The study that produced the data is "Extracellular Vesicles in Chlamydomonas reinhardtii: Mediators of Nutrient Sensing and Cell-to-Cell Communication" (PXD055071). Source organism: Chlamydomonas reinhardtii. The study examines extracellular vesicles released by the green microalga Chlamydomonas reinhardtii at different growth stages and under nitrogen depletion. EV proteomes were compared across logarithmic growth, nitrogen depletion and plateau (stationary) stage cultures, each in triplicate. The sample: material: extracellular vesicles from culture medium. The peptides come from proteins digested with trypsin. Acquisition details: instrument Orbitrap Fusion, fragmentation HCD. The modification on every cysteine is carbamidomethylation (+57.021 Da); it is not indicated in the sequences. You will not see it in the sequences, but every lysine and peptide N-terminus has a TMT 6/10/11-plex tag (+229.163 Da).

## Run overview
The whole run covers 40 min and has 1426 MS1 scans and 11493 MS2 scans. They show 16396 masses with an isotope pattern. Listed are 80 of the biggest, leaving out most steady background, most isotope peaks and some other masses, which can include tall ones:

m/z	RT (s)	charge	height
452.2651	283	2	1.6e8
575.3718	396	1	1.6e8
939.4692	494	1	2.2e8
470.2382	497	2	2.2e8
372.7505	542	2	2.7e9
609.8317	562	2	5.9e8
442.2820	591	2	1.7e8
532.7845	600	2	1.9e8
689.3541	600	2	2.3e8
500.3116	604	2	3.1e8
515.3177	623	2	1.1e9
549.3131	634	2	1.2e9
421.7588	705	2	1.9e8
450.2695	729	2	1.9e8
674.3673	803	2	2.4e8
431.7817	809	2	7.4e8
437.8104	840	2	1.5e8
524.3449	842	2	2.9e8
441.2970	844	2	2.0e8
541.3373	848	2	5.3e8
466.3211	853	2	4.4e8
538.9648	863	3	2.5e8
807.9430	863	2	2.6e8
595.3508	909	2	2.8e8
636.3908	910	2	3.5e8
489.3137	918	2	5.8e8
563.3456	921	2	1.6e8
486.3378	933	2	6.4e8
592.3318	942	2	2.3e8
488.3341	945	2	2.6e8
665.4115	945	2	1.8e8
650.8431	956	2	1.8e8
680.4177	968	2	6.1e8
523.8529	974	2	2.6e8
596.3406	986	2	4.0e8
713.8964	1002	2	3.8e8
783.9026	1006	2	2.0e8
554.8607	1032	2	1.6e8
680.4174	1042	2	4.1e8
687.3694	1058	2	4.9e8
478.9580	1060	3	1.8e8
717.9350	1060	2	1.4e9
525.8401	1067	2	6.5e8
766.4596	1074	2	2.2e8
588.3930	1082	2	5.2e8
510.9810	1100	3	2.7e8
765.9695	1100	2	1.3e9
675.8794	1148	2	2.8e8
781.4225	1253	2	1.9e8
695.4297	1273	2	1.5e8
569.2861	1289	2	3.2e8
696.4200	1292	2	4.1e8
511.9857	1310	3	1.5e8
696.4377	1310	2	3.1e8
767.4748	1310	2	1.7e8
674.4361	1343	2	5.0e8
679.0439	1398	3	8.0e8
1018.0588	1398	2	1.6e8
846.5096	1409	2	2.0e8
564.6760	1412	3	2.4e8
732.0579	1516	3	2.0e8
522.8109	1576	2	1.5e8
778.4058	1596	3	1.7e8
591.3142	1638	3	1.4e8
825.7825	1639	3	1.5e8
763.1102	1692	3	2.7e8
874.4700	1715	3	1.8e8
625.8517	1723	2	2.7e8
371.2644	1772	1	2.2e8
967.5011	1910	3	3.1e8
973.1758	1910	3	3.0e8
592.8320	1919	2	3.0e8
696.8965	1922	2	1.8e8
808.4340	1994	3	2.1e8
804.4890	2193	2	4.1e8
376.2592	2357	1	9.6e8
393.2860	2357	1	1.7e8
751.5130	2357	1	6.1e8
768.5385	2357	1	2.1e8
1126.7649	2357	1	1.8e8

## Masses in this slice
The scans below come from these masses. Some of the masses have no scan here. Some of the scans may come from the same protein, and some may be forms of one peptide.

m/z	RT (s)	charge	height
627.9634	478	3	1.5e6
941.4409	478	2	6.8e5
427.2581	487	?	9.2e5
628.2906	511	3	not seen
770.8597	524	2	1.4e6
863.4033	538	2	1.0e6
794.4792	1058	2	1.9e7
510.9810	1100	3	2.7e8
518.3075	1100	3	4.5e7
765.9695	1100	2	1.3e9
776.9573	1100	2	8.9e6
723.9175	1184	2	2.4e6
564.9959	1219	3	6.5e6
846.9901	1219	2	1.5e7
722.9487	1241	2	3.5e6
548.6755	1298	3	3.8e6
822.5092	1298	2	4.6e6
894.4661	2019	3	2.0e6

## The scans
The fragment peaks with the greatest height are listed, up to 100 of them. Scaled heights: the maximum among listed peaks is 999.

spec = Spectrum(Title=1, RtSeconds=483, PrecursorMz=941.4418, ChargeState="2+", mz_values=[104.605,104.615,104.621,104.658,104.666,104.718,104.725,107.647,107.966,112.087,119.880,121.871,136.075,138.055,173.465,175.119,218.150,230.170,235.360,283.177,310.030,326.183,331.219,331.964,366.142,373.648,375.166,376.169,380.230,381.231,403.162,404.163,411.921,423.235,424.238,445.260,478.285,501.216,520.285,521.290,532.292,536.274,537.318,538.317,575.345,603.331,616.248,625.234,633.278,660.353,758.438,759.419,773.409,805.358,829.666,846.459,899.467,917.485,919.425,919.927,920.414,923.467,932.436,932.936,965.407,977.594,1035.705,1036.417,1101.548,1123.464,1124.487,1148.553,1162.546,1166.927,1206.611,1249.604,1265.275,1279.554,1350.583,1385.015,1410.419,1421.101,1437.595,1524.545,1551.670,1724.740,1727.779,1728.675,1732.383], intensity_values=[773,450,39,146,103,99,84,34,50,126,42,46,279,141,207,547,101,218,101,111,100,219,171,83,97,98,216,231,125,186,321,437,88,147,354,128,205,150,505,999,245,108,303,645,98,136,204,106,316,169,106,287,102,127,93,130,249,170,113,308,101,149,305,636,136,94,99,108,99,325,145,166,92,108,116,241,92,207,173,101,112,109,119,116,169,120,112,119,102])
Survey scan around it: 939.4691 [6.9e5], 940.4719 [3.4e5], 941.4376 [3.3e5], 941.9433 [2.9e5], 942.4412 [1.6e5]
Candidate: TNSAGVSACATPSNCR (secure)
Protein: Uncharacterized protein (CHLRE_09g392867v5, A0A2K3DCH9)
Marked peaks: 175.119 -> y(1), 633.278 -> y(5), 805.358 -> y(7), 965.407 -> y(8), 1036.417 -> y(9), 1123.464 -> y(10), 1279.554 -> y(12), 1350.583 -> y(13), 1437.595 -> y(14), 1551.670 -> y(15), 331.219 -> b(1), 445.260 -> b(2), 532.292 -> b(3), 603.331 -> b(4), 660.353 -> b(5), 759.419 -> b(6), 846.459 -> b(7), 917.485 -> b(8), 1148.553 -> b(10), 1249.604 -> b(11), 616.248 -> y(5)-NH3, 899.467 -> b(8)-H2O, 932.436 -> prec-H2O++, 932.936 -> prec-NH3++, 404.163 -> int ACAT, 112.087 -> immonium R-NH3, 230.170 -> whole tag

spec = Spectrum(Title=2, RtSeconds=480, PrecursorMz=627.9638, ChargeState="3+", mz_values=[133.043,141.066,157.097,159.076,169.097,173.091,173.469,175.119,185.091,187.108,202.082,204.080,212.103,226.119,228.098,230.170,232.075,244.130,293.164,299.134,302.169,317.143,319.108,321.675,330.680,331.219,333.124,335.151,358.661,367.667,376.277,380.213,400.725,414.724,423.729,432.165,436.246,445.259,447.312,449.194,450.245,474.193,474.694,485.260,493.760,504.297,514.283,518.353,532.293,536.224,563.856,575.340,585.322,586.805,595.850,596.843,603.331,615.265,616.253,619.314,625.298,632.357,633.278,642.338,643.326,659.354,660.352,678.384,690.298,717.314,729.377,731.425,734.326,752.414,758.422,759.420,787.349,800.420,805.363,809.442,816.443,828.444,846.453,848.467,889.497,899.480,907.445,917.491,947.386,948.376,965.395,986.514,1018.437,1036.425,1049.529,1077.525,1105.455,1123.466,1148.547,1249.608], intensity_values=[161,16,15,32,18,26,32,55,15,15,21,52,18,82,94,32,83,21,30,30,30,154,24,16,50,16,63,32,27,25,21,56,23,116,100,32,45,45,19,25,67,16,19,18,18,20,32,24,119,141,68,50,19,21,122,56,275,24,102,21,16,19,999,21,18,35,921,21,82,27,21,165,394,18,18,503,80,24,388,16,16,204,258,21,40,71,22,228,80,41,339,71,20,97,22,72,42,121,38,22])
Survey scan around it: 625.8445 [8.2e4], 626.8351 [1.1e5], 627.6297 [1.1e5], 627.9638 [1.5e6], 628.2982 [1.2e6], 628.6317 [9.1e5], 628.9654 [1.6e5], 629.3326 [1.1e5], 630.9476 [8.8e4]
Same neutral mass as scan 1, in a different charge state and at about the same time. The peaks in common include scan 1's b(8), b(11), y(1), y(5), y(7), y(8), y(9) and y(10).
Candidate: TNSAGVSACATPSNCR (secure)
Protein: Uncharacterized protein (CHLRE_09g392867v5, A0A2K3DCH9)
Marked peaks: 175.119 -> y(1), 335.151 -> y(2), 449.194 -> y(3), 536.224 -> y(4), 633.278 -> y(5), 317.143 -> y(5)++, 734.326 -> y(6), 367.667 -> y(6)++, 805.363 -> y(7), 965.395 -> y(8), 1036.425 -> y(9), 1123.466 -> y(10), 331.219 -> b(1), 445.259 -> b(2), 532.293 -> b(3), 603.331 -> b(4), 660.352 -> b(5), 759.420 -> b(6), 846.453 -> b(7), 917.491 -> b(8), 1077.525 -> b(9), 1249.608 -> b(11), 432.165 -> y(3)-NH3, 615.265 -> y(5)-H2O, 616.253 -> y(5)-NH3, 358.661 -> y(6)-H2O++, 787.349 -> y(7)-H2O, 947.386 -> y(8)-H2O, 948.376 -> y(8)-NH3, 474.193 -> y(8)-H2O++, 1105.455 -> y(10)-H2O, 514.283 -> b(3)-H2O, 585.322 -> b(4)-H2O, 642.338 -> b(5)-H2O, 643.326 -> b(5)-NH3, 828.444 -> b(7)-H2O, 899.480 -> b(8)-H2O, 504.297 -> a(3), 575.340 -> a(4), 632.357 -> a(5), 731.425 -> a(6), 889.497 -> a(8), 1049.529 -> a(9), 141.066 -> int SA-H2O, 157.097 -> int GV, 159.076 -> int SA, 169.097 -> int VS-H2O, 173.091 -> int AT, 185.091 -> int PS, 187.108 -> int VS, 202.082 -> int NS, 204.080 -> int AC-CO, 226.119 -> int GVS-H2O, 232.075 -> int AC, 244.130 -> int GVS, 299.134 -> int PSN, 319.108 -> int SAC, 333.124 -> int CAT, 133.043 -> immonium C(cam), 230.170 -> whole tag, 474.694 -> y(8)-H2O++ M+1

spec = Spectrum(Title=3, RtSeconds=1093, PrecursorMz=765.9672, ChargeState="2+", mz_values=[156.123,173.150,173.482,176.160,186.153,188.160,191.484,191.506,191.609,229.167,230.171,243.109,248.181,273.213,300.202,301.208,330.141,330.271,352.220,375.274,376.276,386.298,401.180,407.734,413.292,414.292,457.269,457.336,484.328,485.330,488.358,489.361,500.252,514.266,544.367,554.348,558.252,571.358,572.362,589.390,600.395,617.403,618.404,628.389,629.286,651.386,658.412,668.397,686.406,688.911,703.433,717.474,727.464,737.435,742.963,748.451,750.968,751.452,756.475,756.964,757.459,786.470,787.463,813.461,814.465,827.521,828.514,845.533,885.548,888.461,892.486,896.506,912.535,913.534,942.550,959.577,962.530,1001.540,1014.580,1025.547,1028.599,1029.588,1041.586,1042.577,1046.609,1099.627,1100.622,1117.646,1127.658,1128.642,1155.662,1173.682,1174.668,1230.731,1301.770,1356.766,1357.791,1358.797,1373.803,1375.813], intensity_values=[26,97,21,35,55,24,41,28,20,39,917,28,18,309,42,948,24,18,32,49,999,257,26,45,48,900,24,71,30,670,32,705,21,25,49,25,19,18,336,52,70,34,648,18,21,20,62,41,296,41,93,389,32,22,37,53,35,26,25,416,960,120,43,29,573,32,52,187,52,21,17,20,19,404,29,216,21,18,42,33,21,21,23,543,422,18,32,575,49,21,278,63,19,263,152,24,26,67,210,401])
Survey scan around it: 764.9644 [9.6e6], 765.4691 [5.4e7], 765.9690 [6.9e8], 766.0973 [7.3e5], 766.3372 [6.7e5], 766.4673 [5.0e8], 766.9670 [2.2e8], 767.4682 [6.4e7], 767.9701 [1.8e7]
Candidate: AIASNQVEIK (secure)
Protein: Uncharacterized protein (CHLRE_09g392867v5, A0A2K3DCH9)
Marked peaks: 376.276 -> y(1), 489.361 -> y(2), 618.404 -> y(3), 717.474 -> y(4), 845.533 -> y(5), 959.577 -> y(6), 1046.609 -> y(7), 1117.646 -> y(8), 1230.731 -> y(9), 301.208 -> b(1), 414.292 -> b(2), 485.330 -> b(3), 572.362 -> b(4), 686.406 -> b(5), 814.465 -> b(6), 913.534 -> b(7), 1042.577 -> b(8), 1155.662 -> b(9), 600.395 -> y(3)-H2O, 827.521 -> y(5)-H2O, 942.550 -> y(6)-NH3, 1028.599 -> y(7)-H2O, 1029.588 -> y(7)-NH3, 1099.627 -> y(8)-H2O, 1100.622 -> y(8)-NH3, 554.348 -> b(4)-H2O, 668.397 -> b(5)-H2O, 896.506 -> b(7)-NH3, 1025.547 -> b(8)-NH3, 273.213 -> a(1), 386.298 -> a(2), 457.336 -> a(3), 544.367 -> a(4), 658.412 -> a(5), 786.470 -> a(6), 1014.580 -> a(8), 756.964 -> prec-H2O++, 757.459 -> prec-NH3++, 243.109 -> int NQ, 330.141 -> int SNQ, 401.180 -> int ASNQ, 230.171 -> whole tag

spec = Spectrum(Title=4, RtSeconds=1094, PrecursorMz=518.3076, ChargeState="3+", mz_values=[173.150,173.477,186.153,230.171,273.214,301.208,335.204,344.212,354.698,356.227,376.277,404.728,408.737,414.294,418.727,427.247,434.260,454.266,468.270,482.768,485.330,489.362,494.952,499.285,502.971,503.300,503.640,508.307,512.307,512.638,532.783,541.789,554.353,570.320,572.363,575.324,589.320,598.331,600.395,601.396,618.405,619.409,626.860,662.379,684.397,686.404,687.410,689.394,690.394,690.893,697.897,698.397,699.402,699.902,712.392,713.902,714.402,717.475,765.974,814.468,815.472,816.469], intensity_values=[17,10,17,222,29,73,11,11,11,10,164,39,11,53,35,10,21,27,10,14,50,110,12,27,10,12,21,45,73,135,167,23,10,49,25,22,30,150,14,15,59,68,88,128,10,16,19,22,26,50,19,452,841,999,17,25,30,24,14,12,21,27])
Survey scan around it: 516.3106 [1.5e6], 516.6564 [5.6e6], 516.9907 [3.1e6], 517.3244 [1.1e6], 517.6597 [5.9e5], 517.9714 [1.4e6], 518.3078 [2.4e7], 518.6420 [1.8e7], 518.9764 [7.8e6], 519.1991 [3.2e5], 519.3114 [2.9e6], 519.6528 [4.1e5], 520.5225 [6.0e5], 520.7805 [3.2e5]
Compared with scan 3, the neutral mass is about 21.98 Da heavier. Shared peaks include scan 3's b(1), b(2), b(3), b(4), b(5), b(6), y(1) and y(2).
Candidate: AIASNQVEIK + a sodium ion in place of a proton (+21.982 Da) (site open) (probable)
Protein: Uncharacterized protein (CHLRE_09g392867v5, A0A2K3DCH9)
Marked peaks: 376.277 -> y(1), 489.362 -> y(2), 434.260 -> y(5)++, 570.320 -> y(8)++, 626.860 -> y(9)++, 301.208 -> b(1), 414.294 -> b(2), 485.330 -> b(3), 572.363 -> b(4), 686.404 -> b(5), 814.468 -> b(6), 482.768 -> y(6)-NH3++, 554.353 -> b(4)-H2O, 273.214 -> a(1), 512.307 -> prec-H2O+++, 512.638 -> prec-NH3+++, 230.171 -> whole tag

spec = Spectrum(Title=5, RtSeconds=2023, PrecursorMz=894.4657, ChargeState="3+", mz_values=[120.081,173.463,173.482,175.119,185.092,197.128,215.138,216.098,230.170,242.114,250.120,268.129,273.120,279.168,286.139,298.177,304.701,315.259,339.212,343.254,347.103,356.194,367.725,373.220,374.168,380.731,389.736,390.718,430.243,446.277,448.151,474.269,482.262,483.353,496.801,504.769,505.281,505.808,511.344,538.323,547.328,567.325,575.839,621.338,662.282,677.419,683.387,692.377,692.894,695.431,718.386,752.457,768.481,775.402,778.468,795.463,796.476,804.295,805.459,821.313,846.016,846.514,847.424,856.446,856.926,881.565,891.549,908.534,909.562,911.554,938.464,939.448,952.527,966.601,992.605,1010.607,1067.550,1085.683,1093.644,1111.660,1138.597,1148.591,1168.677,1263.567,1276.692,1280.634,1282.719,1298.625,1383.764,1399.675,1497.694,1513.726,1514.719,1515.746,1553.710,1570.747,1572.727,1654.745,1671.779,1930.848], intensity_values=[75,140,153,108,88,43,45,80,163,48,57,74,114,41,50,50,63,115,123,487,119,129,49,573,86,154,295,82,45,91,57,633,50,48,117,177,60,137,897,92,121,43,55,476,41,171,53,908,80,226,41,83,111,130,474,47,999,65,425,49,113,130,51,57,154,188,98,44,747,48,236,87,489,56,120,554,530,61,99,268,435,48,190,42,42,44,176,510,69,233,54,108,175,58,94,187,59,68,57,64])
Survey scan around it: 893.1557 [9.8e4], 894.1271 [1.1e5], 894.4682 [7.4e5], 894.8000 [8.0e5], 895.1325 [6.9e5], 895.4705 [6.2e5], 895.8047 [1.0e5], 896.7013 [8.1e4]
Candidate: LPAPSTITTGNTCAN[Deamidated]FLAFTPTR (secure)
Protein: Uncharacterized protein (CHLRE_09g392867v5, A0A2K3DCH9)
Marked peaks: 175.119 -> y(1), 373.220 -> y(3), 474.269 -> y(4), 621.338 -> y(5), 692.377 -> y(6), 805.459 -> y(7), 952.527 -> y(8), 1067.550 -> y(9), 1138.597 -> y(10), 1298.625 -> y(11), 1399.675 -> y(12), 1513.726 -> y(13), 1570.747 -> y(14), 1671.779 -> y(15), 343.254 -> b(1), 511.344 -> b(3), 695.431 -> b(5), 796.476 -> b(6), 909.562 -> b(7), 1010.607 -> b(8), 1111.660 -> b(9), 1168.677 -> b(10), 1282.719 -> b(11), 1383.764 -> b(12), 356.194 -> y(3)-NH3, 1553.710 -> y(14)-NH3, 1654.745 -> y(15)-NH3, 677.419 -> b(5)-H2O, 778.468 -> b(6)-H2O, 891.549 -> b(7)-H2O, 992.605 -> b(8)-H2O, 1093.644 -> b(9)-H2O, 315.259 -> a(1), 483.353 -> a(3), 768.481 -> a(6), 881.565 -> a(7), 185.092 -> int PS, 197.128 -> int TI-H2O, 215.138 -> int TI, 216.098 -> int NT, 268.129 -> int PST-H2O, 273.120 -> int TGN, 286.139 -> int PST, 347.103 -> int CAN[Deamidated], 374.168 -> int TTGN, 448.151 -> int TCAN[Deamidated], 120.081 -> immonium F, 230.170 -> whole tag, 1514.719 -> y(13) M+1

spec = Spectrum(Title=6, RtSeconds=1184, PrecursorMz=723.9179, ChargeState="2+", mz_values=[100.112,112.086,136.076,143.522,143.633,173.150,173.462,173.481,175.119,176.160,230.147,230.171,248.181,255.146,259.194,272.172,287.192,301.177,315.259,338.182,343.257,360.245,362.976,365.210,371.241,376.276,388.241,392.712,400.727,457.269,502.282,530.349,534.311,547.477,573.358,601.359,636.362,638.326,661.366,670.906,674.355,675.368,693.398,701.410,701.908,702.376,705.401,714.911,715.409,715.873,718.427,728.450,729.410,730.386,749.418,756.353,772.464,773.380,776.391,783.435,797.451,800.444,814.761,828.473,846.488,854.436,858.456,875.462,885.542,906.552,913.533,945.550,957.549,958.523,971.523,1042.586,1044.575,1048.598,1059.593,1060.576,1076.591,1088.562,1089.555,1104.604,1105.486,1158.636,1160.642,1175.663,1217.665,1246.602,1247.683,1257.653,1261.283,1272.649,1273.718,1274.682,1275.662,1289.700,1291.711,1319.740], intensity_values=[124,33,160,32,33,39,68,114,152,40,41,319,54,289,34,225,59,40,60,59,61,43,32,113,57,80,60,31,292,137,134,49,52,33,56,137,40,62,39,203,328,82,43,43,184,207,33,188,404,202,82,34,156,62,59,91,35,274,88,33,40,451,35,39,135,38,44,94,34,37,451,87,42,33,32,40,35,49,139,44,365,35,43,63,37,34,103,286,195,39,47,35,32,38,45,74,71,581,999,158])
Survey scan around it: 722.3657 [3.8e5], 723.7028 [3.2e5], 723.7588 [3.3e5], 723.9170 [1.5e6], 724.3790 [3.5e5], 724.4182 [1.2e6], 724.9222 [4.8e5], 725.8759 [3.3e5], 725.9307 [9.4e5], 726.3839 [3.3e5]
Candidate: GTNVQALYVPR (secure)
Protein: Uncharacterized protein (CHLRE_09g392867v5, A0A2K3DCH9)
Marked peaks: 175.119 -> y(1), 272.172 -> y(2), 371.241 -> y(3), 534.311 -> y(4), 718.427 -> y(6), 846.488 -> y(7), 945.550 -> y(8), 1059.593 -> y(9), 1160.642 -> y(10), 287.192 -> b(1), 388.241 -> b(2), 502.282 -> b(3), 601.359 -> b(4), 729.410 -> b(5), 800.444 -> b(6), 913.533 -> b(7), 1076.591 -> b(8), 1175.663 -> b(9), 255.146 -> y(2)-NH3, 701.410 -> y(6)-NH3, 1158.636 -> b(9)-NH3, 259.194 -> a(1), 360.245 -> a(2), 573.358 -> a(4), 885.542 -> a(7), 1048.598 -> a(8), 714.911 -> prec-H2O++, 715.409 -> prec-NH3++, 112.086 -> immonium R-NH3, 136.076 -> immonium Y, 230.171 -> whole tag

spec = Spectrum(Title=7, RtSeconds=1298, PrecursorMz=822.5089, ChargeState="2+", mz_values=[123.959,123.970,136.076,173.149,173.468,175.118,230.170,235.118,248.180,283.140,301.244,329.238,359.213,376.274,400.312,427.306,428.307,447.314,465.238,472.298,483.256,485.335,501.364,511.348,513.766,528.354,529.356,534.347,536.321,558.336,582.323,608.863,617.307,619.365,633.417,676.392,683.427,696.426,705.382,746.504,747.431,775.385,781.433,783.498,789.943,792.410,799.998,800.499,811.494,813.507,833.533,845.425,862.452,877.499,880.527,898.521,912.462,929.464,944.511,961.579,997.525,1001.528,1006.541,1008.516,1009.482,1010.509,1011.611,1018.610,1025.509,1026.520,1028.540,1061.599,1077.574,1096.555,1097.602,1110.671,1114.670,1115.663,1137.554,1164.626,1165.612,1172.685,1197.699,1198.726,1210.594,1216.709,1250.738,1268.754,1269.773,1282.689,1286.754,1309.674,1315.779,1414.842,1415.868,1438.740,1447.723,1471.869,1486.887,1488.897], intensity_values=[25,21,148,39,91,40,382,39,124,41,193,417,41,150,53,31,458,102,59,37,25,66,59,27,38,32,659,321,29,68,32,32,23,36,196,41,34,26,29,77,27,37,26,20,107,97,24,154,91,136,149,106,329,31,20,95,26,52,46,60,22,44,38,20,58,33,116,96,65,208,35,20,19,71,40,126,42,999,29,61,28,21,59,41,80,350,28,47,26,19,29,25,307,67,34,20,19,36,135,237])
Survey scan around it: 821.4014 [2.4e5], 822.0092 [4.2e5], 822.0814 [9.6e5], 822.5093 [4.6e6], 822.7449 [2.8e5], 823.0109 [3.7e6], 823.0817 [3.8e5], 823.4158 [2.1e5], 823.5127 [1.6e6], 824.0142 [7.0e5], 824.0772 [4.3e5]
Candidate: VVTPGQSIVSAK (secure)
Protein: Uncharacterized protein (CHLRE_09g392867v5, A0A2K3DCH9)
Marked peaks: 376.274 -> y(1), 447.314 -> y(2), 534.347 -> y(3), 633.417 -> y(4), 746.504 -> y(5), 833.533 -> y(6), 961.579 -> y(7), 1018.610 -> y(8), 1115.663 -> y(9), 558.336 -> y(9)++, 1216.709 -> y(10), 608.863 -> y(10)++, 1315.779 -> y(11), 329.238 -> b(1), 428.307 -> b(2), 529.356 -> b(3), 683.427 -> b(5), 811.494 -> b(6), 898.521 -> b(7), 1011.611 -> b(8), 1110.671 -> b(9), 1197.699 -> b(10), 1268.754 -> b(11), 472.298 -> y(7)-H2O++, 511.348 -> b(3)-H2O, 1250.738 -> b(11)-H2O, 301.244 -> a(1), 400.312 -> a(2), 501.364 -> a(3), 783.498 -> a(6), 813.507 -> prec-H2O++, 283.140 -> int PGQ, 483.256 -> int PGQSI, 582.323 -> int PGQSIV, 230.170 -> whole tag

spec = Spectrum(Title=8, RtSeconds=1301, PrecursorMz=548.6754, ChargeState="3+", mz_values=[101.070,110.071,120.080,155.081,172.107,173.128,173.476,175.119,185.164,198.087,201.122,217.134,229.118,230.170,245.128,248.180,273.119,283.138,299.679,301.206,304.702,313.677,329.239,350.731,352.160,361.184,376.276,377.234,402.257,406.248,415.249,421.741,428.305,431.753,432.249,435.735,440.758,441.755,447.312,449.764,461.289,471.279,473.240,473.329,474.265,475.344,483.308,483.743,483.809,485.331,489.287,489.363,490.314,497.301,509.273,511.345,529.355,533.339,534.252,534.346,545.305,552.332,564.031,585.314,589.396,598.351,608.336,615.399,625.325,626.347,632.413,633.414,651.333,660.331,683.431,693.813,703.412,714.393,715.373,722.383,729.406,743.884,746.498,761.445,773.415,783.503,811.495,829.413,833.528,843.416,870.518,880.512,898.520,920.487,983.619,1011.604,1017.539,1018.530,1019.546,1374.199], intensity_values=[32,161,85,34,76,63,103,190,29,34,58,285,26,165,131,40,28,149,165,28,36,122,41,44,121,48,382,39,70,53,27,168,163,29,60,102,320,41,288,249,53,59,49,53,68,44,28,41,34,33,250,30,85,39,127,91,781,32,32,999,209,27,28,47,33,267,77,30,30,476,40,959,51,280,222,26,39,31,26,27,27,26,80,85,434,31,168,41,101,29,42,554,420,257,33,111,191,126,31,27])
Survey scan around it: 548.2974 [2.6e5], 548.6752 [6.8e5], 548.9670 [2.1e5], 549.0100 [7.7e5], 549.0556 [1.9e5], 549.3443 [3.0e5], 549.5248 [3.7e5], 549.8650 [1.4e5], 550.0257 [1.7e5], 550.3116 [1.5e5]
The same neutral mass as scan 7, in a different charge state and at about the same time. Shared peaks include scan 7's b(7), b(8), y(1), y(2), y(3), y(4), y(5) and y(6).
Candidate: VVTPGQSIVSAK (secure)
Protein: Uncharacterized protein (CHLRE_09g392867v5, A0A2K3DCH9)
Marked peaks: 376.276 -> y(1), 447.312 -> y(2), 534.346 -> y(3), 633.414 -> y(4), 746.498 -> y(5), 833.528 -> y(6), 329.239 -> b(1), 428.305 -> b(2), 529.355 -> b(3), 683.431 -> b(5), 811.495 -> b(6), 898.520 -> b(7), 1011.604 -> b(8), 615.399 -> y(4)-H2O, 511.345 -> b(3)-H2O, 880.512 -> b(7)-H2O, 155.081 -> int PG, 173.128 -> int VT-CO, 201.122 -> int VT, 273.119 -> int GQS, 283.138 -> int PGQ, 101.070 -> immonium Q, 230.170 -> whole tag

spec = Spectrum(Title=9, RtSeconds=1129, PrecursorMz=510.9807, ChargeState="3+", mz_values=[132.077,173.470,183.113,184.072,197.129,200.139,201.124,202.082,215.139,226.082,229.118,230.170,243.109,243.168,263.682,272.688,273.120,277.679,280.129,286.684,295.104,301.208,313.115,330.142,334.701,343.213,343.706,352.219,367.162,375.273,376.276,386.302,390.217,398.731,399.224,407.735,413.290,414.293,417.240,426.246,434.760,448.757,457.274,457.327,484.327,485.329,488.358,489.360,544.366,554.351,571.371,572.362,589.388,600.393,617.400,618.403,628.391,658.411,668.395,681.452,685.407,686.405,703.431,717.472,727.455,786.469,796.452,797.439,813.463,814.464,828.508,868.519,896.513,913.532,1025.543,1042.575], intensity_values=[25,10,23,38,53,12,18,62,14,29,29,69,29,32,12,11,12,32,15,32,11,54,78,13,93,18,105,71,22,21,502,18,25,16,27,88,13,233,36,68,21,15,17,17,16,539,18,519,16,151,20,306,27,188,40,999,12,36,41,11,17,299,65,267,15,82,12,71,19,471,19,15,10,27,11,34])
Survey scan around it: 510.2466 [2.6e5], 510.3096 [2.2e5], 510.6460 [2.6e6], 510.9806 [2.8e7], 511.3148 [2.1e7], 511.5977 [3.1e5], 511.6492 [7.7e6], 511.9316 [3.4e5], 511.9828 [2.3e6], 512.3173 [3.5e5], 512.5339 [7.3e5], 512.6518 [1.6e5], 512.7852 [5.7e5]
The same neutral mass as scan 3, at another charge. Shared peaks include scan 3's b(5), b(6), b(7), b(8), y(1), y(2), y(3) and y(4).
Candidate: AIASNQVEIK (secure)
Protein: Uncharacterized protein (CHLRE_09g392867v5, A0A2K3DCH9)
Marked peaks: 376.276 -> y(1), 489.360 -> y(2), 618.403 -> y(3), 717.472 -> y(4), 301.208 -> b(1), 414.293 -> b(2), 485.329 -> b(3), 572.362 -> b(4), 686.405 -> b(5), 814.464 -> b(6), 913.532 -> b(7), 1042.575 -> b(8), 600.393 -> y(3)-H2O, 828.508 -> y(5)-NH3, 554.351 -> b(4)-H2O, 668.395 -> b(5)-H2O, 796.452 -> b(6)-H2O, 797.439 -> b(6)-NH3, 896.513 -> b(7)-NH3, 1025.543 -> b(8)-NH3, 544.366 -> a(4), 658.411 -> a(5), 786.469 -> a(6), 184.072 -> int SN-H2O, 201.124 -> int VE-CO, 202.082 -> int SN, 229.118 -> int VE, 243.109 -> int NQ, 273.120 -> int ASN, 330.142 -> int SNQ, 230.170 -> whole tag

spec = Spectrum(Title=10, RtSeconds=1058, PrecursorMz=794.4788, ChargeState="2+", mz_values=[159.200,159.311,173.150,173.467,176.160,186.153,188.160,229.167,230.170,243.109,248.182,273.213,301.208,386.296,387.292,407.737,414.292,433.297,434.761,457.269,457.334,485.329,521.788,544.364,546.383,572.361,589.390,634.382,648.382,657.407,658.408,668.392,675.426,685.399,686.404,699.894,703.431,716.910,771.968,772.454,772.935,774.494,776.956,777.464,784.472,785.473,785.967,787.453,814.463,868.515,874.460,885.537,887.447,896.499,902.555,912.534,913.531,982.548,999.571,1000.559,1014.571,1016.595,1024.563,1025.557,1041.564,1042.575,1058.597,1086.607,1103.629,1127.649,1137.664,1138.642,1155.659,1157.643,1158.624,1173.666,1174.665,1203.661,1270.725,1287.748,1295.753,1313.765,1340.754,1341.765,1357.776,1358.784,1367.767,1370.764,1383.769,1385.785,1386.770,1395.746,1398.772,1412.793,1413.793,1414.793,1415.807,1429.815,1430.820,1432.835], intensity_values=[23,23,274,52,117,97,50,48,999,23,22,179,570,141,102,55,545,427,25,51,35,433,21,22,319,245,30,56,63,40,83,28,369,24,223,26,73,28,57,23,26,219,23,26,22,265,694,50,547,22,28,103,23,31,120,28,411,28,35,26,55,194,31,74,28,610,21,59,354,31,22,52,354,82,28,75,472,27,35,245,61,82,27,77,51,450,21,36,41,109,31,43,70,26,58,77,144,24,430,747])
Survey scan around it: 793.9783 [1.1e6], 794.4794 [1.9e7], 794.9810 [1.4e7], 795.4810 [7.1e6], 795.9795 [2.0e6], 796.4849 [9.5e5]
Candidate: no confident match

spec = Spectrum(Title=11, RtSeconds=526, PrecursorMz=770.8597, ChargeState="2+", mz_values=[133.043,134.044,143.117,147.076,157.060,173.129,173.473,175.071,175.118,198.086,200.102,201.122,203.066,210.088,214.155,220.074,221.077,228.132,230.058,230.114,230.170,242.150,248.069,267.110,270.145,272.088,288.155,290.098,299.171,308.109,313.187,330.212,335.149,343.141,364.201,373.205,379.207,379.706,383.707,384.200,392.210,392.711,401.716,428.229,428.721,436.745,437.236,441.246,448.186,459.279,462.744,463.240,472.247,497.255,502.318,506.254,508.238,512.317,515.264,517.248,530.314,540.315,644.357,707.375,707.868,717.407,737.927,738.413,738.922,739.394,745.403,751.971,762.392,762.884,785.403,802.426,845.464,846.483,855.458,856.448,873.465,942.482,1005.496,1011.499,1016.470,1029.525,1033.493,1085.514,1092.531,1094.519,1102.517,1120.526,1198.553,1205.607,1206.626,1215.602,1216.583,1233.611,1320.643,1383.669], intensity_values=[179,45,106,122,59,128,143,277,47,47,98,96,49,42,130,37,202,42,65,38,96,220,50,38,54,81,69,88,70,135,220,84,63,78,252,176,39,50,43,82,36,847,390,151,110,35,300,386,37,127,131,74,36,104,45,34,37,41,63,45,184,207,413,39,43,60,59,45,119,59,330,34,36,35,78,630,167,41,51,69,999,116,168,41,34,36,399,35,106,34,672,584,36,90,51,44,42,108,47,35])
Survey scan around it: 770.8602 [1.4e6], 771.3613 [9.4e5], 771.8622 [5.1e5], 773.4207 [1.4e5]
Candidate: TQANTGACSISSD (secure)
Protein: Uncharacterized protein (CHLRE_09g392867v5, A0A2K3DCH9)
Marked peaks: 134.044 -> y(1), 221.077 -> y(2), 308.109 -> y(3), 459.279 -> b(2), 530.314 -> b(3), 644.357 -> b(4), 745.403 -> b(5), 802.426 -> b(6), 873.465 -> b(7), 1033.493 -> b(8), 1120.526 -> b(9), 1233.611 -> b(10), 1320.643 -> b(11), 203.066 -> y(2)-H2O, 290.098 -> y(3)-H2O, 785.403 -> b(6)-NH3, 855.458 -> b(7)-H2O, 1016.470 -> b(8)-NH3, 1102.517 -> b(9)-H2O, 1215.602 -> b(10)-H2O, 1216.583 -> b(10)-NH3, 502.318 -> a(3), 717.407 -> a(5), 845.464 -> a(7), 1005.496 -> a(8), 1092.531 -> a(9), 147.076 -> int SS-CO, 157.060 -> int SS-H2O, 173.129 -> int SI-CO, 175.071 -> int SS, 200.102 -> int QA, 201.122 -> int SI, 220.074 -> int CS-CO, 230.058 -> int CS-H2O, 230.114 -> int TGA, 248.069 -> int CS, 270.145 -> int SIS-H2O, 288.155 -> int SIS, 448.186 -> int CSIS, 133.043 -> immonium C(cam), 230.170 -> whole tag

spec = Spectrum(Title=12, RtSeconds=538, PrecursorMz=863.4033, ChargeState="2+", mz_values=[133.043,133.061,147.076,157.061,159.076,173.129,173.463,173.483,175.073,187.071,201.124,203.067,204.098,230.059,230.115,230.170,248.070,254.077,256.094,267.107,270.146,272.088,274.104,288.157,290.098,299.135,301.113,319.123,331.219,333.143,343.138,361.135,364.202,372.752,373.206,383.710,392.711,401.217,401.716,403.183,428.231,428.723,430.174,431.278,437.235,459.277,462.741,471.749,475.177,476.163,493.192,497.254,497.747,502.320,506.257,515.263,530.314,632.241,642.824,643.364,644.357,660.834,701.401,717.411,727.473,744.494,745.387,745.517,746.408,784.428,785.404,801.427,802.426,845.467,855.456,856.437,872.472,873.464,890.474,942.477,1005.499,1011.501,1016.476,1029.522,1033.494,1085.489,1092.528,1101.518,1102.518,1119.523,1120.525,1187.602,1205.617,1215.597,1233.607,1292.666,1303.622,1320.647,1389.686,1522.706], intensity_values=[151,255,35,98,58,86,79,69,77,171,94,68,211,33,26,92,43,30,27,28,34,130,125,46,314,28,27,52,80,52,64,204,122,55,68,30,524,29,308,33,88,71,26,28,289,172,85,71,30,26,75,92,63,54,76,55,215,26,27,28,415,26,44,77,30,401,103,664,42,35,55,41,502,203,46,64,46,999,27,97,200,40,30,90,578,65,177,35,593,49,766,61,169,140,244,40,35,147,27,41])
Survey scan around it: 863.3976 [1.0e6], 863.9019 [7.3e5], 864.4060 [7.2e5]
Relative to scan 11, the neutral mass is about 185.09 Da heavier. Recurring here: scan 11's b(3), b(4), b(6), b(7), b(8), b(9), b(10) and b(11). Shifted by that mass: that scan's y(1) to 319.123 (y(3) here), y(3) to 493.192 (y(5) here).
Candidate: TQANTGACSISSDAN (secure)
Protein: Uncharacterized protein (CHLRE_09g392867v5, A0A2K3DCH9)
Marked peaks: 133.061 -> y(1), 204.098 -> y(2), 319.123 -> y(3), 493.192 -> y(5), 331.219 -> b(1), 459.277 -> b(2), 530.314 -> b(3), 644.357 -> b(4), 802.426 -> b(6), 873.464 -> b(7), 1033.494 -> b(8), 1120.525 -> b(9), 1233.607 -> b(10), 1320.647 -> b(11), 1522.706 -> b(13), 187.071 -> y(2)-NH3, 301.113 -> y(3)-H2O, 475.177 -> y(5)-H2O, 476.163 -> y(5)-NH3, 785.404 -> b(6)-NH3, 855.456 -> b(7)-H2O, 856.437 -> b(7)-NH3, 1016.476 -> b(8)-NH3, 1102.518 -> b(9)-H2O, 1215.597 -> b(10)-H2O, 1303.622 -> b(11)-NH3, 431.278 -> a(2), 502.320 -> a(3), 845.467 -> a(7), 1005.499 -> a(8), 1092.528 -> a(9), 1205.617 -> a(10), 147.076 -> int SS-CO, 157.061 -> int SS-H2O, 159.076 -> int TG, 173.129 -> int SI-CO, 175.073 -> int SS, 201.124 -> int SI, 203.067 -> int SD, 230.059 -> int CS-H2O, 230.115 -> int TGA, 248.070 -> int CS, 256.094 -> int SDA-H2O, 270.146 -> int SIS-H2O, 272.088 -> int SSD-H2O, 274.104 -> int SDA, 288.157 -> int SIS, 290.098 -> int SSD, 361.135 -> int SSDA, 403.183 -> int ISSD, 133.043 -> immonium C(cam), 230.170 -> whole tag

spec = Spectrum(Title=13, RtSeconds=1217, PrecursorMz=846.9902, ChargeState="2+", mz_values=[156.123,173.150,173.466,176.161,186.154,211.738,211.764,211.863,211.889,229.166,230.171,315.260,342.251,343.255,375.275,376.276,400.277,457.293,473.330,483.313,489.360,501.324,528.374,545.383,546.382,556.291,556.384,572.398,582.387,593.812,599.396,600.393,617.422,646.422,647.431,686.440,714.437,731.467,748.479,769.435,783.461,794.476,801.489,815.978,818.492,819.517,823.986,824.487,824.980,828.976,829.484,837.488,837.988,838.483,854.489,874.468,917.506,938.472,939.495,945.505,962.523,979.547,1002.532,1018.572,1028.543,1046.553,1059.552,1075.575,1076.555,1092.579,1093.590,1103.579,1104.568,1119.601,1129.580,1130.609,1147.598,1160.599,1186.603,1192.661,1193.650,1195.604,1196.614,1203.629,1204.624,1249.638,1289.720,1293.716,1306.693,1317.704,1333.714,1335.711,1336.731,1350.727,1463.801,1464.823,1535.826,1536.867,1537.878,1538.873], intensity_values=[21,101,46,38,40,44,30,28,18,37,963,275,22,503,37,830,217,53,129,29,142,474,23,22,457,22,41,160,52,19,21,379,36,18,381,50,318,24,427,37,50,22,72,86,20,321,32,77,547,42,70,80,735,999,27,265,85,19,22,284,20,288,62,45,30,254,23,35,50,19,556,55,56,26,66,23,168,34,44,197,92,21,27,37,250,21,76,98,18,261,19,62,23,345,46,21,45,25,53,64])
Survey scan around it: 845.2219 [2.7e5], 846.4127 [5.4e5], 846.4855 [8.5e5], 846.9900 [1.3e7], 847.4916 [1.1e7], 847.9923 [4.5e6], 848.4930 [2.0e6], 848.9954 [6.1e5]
Candidate: LGTVNCATTGIK (secure)
Protein: Uncharacterized protein (CHLRE_09g392867v5, A0A2K3DCH9)
Marked peaks: 376.276 -> y(1), 489.360 -> y(2), 546.382 -> y(3), 647.431 -> y(4), 748.479 -> y(5), 819.517 -> y(6), 979.547 -> y(7), 1093.590 -> y(8), 1192.661 -> y(9), 1293.716 -> y(10), 1350.727 -> y(11), 343.255 -> b(1), 400.277 -> b(2), 501.324 -> b(3), 600.393 -> b(4), 714.437 -> b(5), 874.468 -> b(6), 945.505 -> b(7), 1046.553 -> b(8), 1147.598 -> b(9), 1204.624 -> b(10), 1317.704 -> b(11), 528.374 -> y(3)-H2O, 962.523 -> y(7)-NH3, 1075.575 -> y(8)-H2O, 1076.555 -> y(8)-NH3, 1333.714 -> y(11)-NH3, 483.313 -> b(3)-H2O, 582.387 -> b(4)-H2O, 1028.543 -> b(8)-H2O, 1129.580 -> b(9)-H2O, 1186.603 -> b(10)-H2O, 315.260 -> a(1), 473.330 -> a(3), 572.398 -> a(4), 686.440 -> a(5), 917.506 -> a(7), 1119.601 -> a(9), 1289.720 -> a(11), 837.988 -> prec-H2O++, 838.483 -> prec-NH3++, 230.171 -> whole tag

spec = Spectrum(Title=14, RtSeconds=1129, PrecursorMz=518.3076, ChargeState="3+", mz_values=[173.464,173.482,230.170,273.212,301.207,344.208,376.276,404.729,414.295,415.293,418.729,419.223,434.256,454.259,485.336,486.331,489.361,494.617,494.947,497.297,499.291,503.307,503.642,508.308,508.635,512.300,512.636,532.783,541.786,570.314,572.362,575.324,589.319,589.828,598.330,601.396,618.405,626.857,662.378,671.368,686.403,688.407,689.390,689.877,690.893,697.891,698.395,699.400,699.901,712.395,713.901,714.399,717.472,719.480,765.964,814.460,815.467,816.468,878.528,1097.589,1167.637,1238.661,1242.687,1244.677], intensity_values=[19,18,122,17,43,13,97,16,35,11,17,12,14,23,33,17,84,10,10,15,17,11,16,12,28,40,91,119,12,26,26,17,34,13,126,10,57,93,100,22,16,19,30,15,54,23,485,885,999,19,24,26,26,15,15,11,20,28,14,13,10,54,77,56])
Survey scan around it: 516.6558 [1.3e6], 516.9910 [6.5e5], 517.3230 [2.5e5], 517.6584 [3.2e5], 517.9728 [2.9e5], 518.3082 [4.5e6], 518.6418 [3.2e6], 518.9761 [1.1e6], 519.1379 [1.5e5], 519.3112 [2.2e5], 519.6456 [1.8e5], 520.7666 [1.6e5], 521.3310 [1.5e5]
Candidate: AIASNQVEIK plus a sodium ion in place of a proton (+21.982 Da), site not determined (uncertain)
Protein: Uncharacterized protein (CHLRE_09g392867v5, A0A2K3DCH9), if the peptide is right
Marked peaks: 376.276 -> y(1), 489.361 -> y(2), 434.256 -> y(5)++, 570.314 -> y(8)++, 626.857 -> y(9)++, 301.207 -> b(1), 414.295 -> b(2), 485.336 -> b(3), 572.362 -> b(4), 686.403 -> b(5), 814.460 -> b(6), 273.212 -> a(1), 512.300 -> prec-H2O+++, 512.636 -> prec-NH3+++, 230.170 -> whole tag

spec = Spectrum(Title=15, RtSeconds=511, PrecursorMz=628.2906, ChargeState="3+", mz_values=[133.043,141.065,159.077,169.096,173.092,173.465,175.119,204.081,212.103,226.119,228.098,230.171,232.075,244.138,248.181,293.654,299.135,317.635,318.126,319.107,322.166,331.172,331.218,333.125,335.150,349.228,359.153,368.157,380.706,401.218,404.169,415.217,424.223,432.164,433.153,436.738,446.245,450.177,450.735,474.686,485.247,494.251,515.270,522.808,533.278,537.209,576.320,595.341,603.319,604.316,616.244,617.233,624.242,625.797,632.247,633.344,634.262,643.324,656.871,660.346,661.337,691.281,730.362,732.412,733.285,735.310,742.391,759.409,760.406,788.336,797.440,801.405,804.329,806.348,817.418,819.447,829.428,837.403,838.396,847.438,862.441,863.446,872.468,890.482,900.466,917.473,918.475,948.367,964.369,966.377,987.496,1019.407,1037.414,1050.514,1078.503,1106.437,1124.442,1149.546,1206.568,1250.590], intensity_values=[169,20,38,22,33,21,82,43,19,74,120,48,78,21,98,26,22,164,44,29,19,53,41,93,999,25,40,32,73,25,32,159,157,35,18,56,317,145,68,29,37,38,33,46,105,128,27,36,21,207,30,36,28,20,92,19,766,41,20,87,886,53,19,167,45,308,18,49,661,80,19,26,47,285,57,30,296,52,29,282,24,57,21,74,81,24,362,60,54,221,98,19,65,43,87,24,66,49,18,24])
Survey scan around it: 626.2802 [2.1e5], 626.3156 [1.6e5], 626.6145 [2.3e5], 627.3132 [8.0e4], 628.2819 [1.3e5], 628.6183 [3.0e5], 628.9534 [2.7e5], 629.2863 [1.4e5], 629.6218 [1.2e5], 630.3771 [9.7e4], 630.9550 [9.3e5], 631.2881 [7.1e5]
Against scan 2, this peptide measures about 0.98 Da heavier. The peaks in common include that scan's b(1), y(1) and y(2). Moved by the same mass: scan 2's b(2) to 446.245, b(3) to 533.278, b(4) to 604.316, b(5) to 661.337, b(6) to 760.406.
Candidate: TN[Deamidated]SAGVSACATPSNCR (secure)
Protein: Uncharacterized protein (CHLRE_09g392867v5, A0A2K3DCH9)
Marked peaks: 175.119 -> y(1), 335.150 -> y(2), 331.218 -> b(1), 446.245 -> b(2), 533.278 -> b(3), 604.316 -> b(4), 661.337 -> b(5), 760.406 -> b(6), 847.438 -> b(7), 918.475 -> b(8), 1078.503 -> b(9), 1149.546 -> b(10), 1250.590 -> b(11), 318.126 -> y(2)-NH3, 432.164 -> y(3)-NH3, 359.153 -> y(6)-NH3++, 788.336 -> y(7)-NH3, 948.367 -> y(8)-NH3, 474.686 -> y(8)-NH3++, 1019.407 -> y(9)-NH3, 1106.437 -> y(10)-NH3, 515.270 -> b(3)-H2O, 643.324 -> b(5)-H2O, 742.391 -> b(6)-H2O, 829.428 -> b(7)-H2O, 900.466 -> b(8)-H2O, 576.320 -> a(4), 633.344 -> a(5), 732.412 -> a(6), 819.447 -> a(7), 890.482 -> a(8), 1050.514 -> a(9), 141.065 -> int SA-H2O, 159.077 -> int SA, 173.092 -> int AT, 204.081 -> int AC-CO, 232.075 -> int AC, 299.135 -> int PSN, 319.107 -> int SAC, 333.125 -> int CAT, 133.043 -> immonium C(cam), 230.171 -> whole tag

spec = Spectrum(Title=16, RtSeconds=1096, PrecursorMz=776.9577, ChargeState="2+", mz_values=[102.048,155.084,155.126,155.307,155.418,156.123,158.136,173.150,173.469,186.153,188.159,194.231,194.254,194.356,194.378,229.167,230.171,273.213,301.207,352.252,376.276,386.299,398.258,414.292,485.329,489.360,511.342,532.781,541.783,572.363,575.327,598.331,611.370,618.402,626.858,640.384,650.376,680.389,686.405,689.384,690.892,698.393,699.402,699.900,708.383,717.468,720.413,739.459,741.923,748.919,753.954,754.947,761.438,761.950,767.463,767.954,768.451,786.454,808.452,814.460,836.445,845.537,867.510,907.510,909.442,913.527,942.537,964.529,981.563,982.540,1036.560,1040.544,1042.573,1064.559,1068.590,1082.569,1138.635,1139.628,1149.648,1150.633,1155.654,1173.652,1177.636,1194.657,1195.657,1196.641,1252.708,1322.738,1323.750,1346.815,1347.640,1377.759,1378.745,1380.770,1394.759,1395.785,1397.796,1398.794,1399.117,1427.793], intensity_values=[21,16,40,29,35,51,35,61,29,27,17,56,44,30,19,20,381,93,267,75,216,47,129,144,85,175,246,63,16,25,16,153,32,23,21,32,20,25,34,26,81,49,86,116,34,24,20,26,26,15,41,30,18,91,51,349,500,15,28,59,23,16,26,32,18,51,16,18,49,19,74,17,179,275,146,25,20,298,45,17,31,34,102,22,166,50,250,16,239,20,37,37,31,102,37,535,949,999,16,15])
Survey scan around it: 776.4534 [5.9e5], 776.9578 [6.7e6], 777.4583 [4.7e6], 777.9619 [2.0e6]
Same neutral mass as scan 4, at another charge and at about the same time. Shared peaks include scan 4's b(2), b(3), b(4), b(5), b(6), y(1), y(2) and y(9)++.
Candidate: AIASNQVEIK plus a sodium ion in place of a proton (+21.982 Da), site not determined (probable)
Protein: Uncharacterized protein (CHLRE_09g392867v5, A0A2K3DCH9)
Marked peaks: 376.276 -> y(1), 489.360 -> y(2), 640.384 -> y(3), 739.459 -> y(4), 867.510 -> y(5), 981.563 -> y(6), 1068.590 -> y(7), 1139.628 -> y(8), 1252.708 -> y(9), 626.858 -> y(9)++, 301.207 -> b(1), 414.292 -> b(2), 485.329 -> b(3), 572.363 -> b(4), 686.405 -> b(5), 814.460 -> b(6), 913.527 -> b(7), 1064.559 -> b(8), 1177.636 -> b(9), 964.529 -> y(6)-NH3, 273.213 -> a(1), 386.299 -> a(2), 1036.560 -> a(8), 1149.648 -> a(9), 767.954 -> prec-H2O++, 768.451 -> prec-NH3++, 230.171 -> whole tag

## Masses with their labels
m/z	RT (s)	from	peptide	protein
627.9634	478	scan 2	TNSAGVSACATPSNCR	Uncharacterized protein (A0A2K3DCH9)
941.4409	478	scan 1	TNSAGVSACATPSNCR	Uncharacterized protein (A0A2K3DCH9)
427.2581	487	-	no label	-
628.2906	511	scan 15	TN[Deamidated]SAGVSACATPSNCR	Uncharacterized protein (A0A2K3DCH9)
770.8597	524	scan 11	TQANTGACSISSD	Uncharacterized protein (A0A2K3DCH9)
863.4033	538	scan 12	TQANTGACSISSDAN	Uncharacterized protein (A0A2K3DCH9)
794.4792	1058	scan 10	no label	-
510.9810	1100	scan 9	AIASNQVEIK	Uncharacterized protein (A0A2K3DCH9)
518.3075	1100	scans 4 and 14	AIASNQVEIK and a sodium ion in place of a proton (+21.982 Da), position not fixed by the fragments	Uncharacterized protein (A0A2K3DCH9)
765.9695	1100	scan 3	AIASNQVEIK	Uncharacterized protein (A0A2K3DCH9)
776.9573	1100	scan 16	AIASNQVEIK and a sodium ion in place of a proton (+21.982 Da), position not fixed by the fragments	Uncharacterized protein (A0A2K3DCH9)
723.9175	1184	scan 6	GTNVQALYVPR	Uncharacterized protein (A0A2K3DCH9)
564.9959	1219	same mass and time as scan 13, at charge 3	LGTVNCATTGIK	Uncharacterized protein (A0A2K3DCH9)
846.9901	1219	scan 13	LGTVNCATTGIK	Uncharacterized protein (A0A2K3DCH9)
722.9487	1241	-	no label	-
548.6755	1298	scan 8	VVTPGQSIVSAK	Uncharacterized protein (A0A2K3DCH9)
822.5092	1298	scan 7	VVTPGQSIVSAK	Uncharacterized protein (A0A2K3DCH9)
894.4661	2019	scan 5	LPAPSTITTGNTCAN[Deamidated]FLAFTPTR	Uncharacterized protein (A0A2K3DCH9)

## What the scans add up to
- Scans 1, 2, 3, 4, 5, 6, 7, 8, 9, 11, 12, 13, 15 and 16: 8 peptides of Uncharacterized protein (CHLRE_09g392867v5, A0A2K3DCH9). These scans cover residues 2388-2399, 2409-2423, 2484-2528, 2641-2656 and 2712-2722 of its 4389 residues. Scan 14 may belong here too.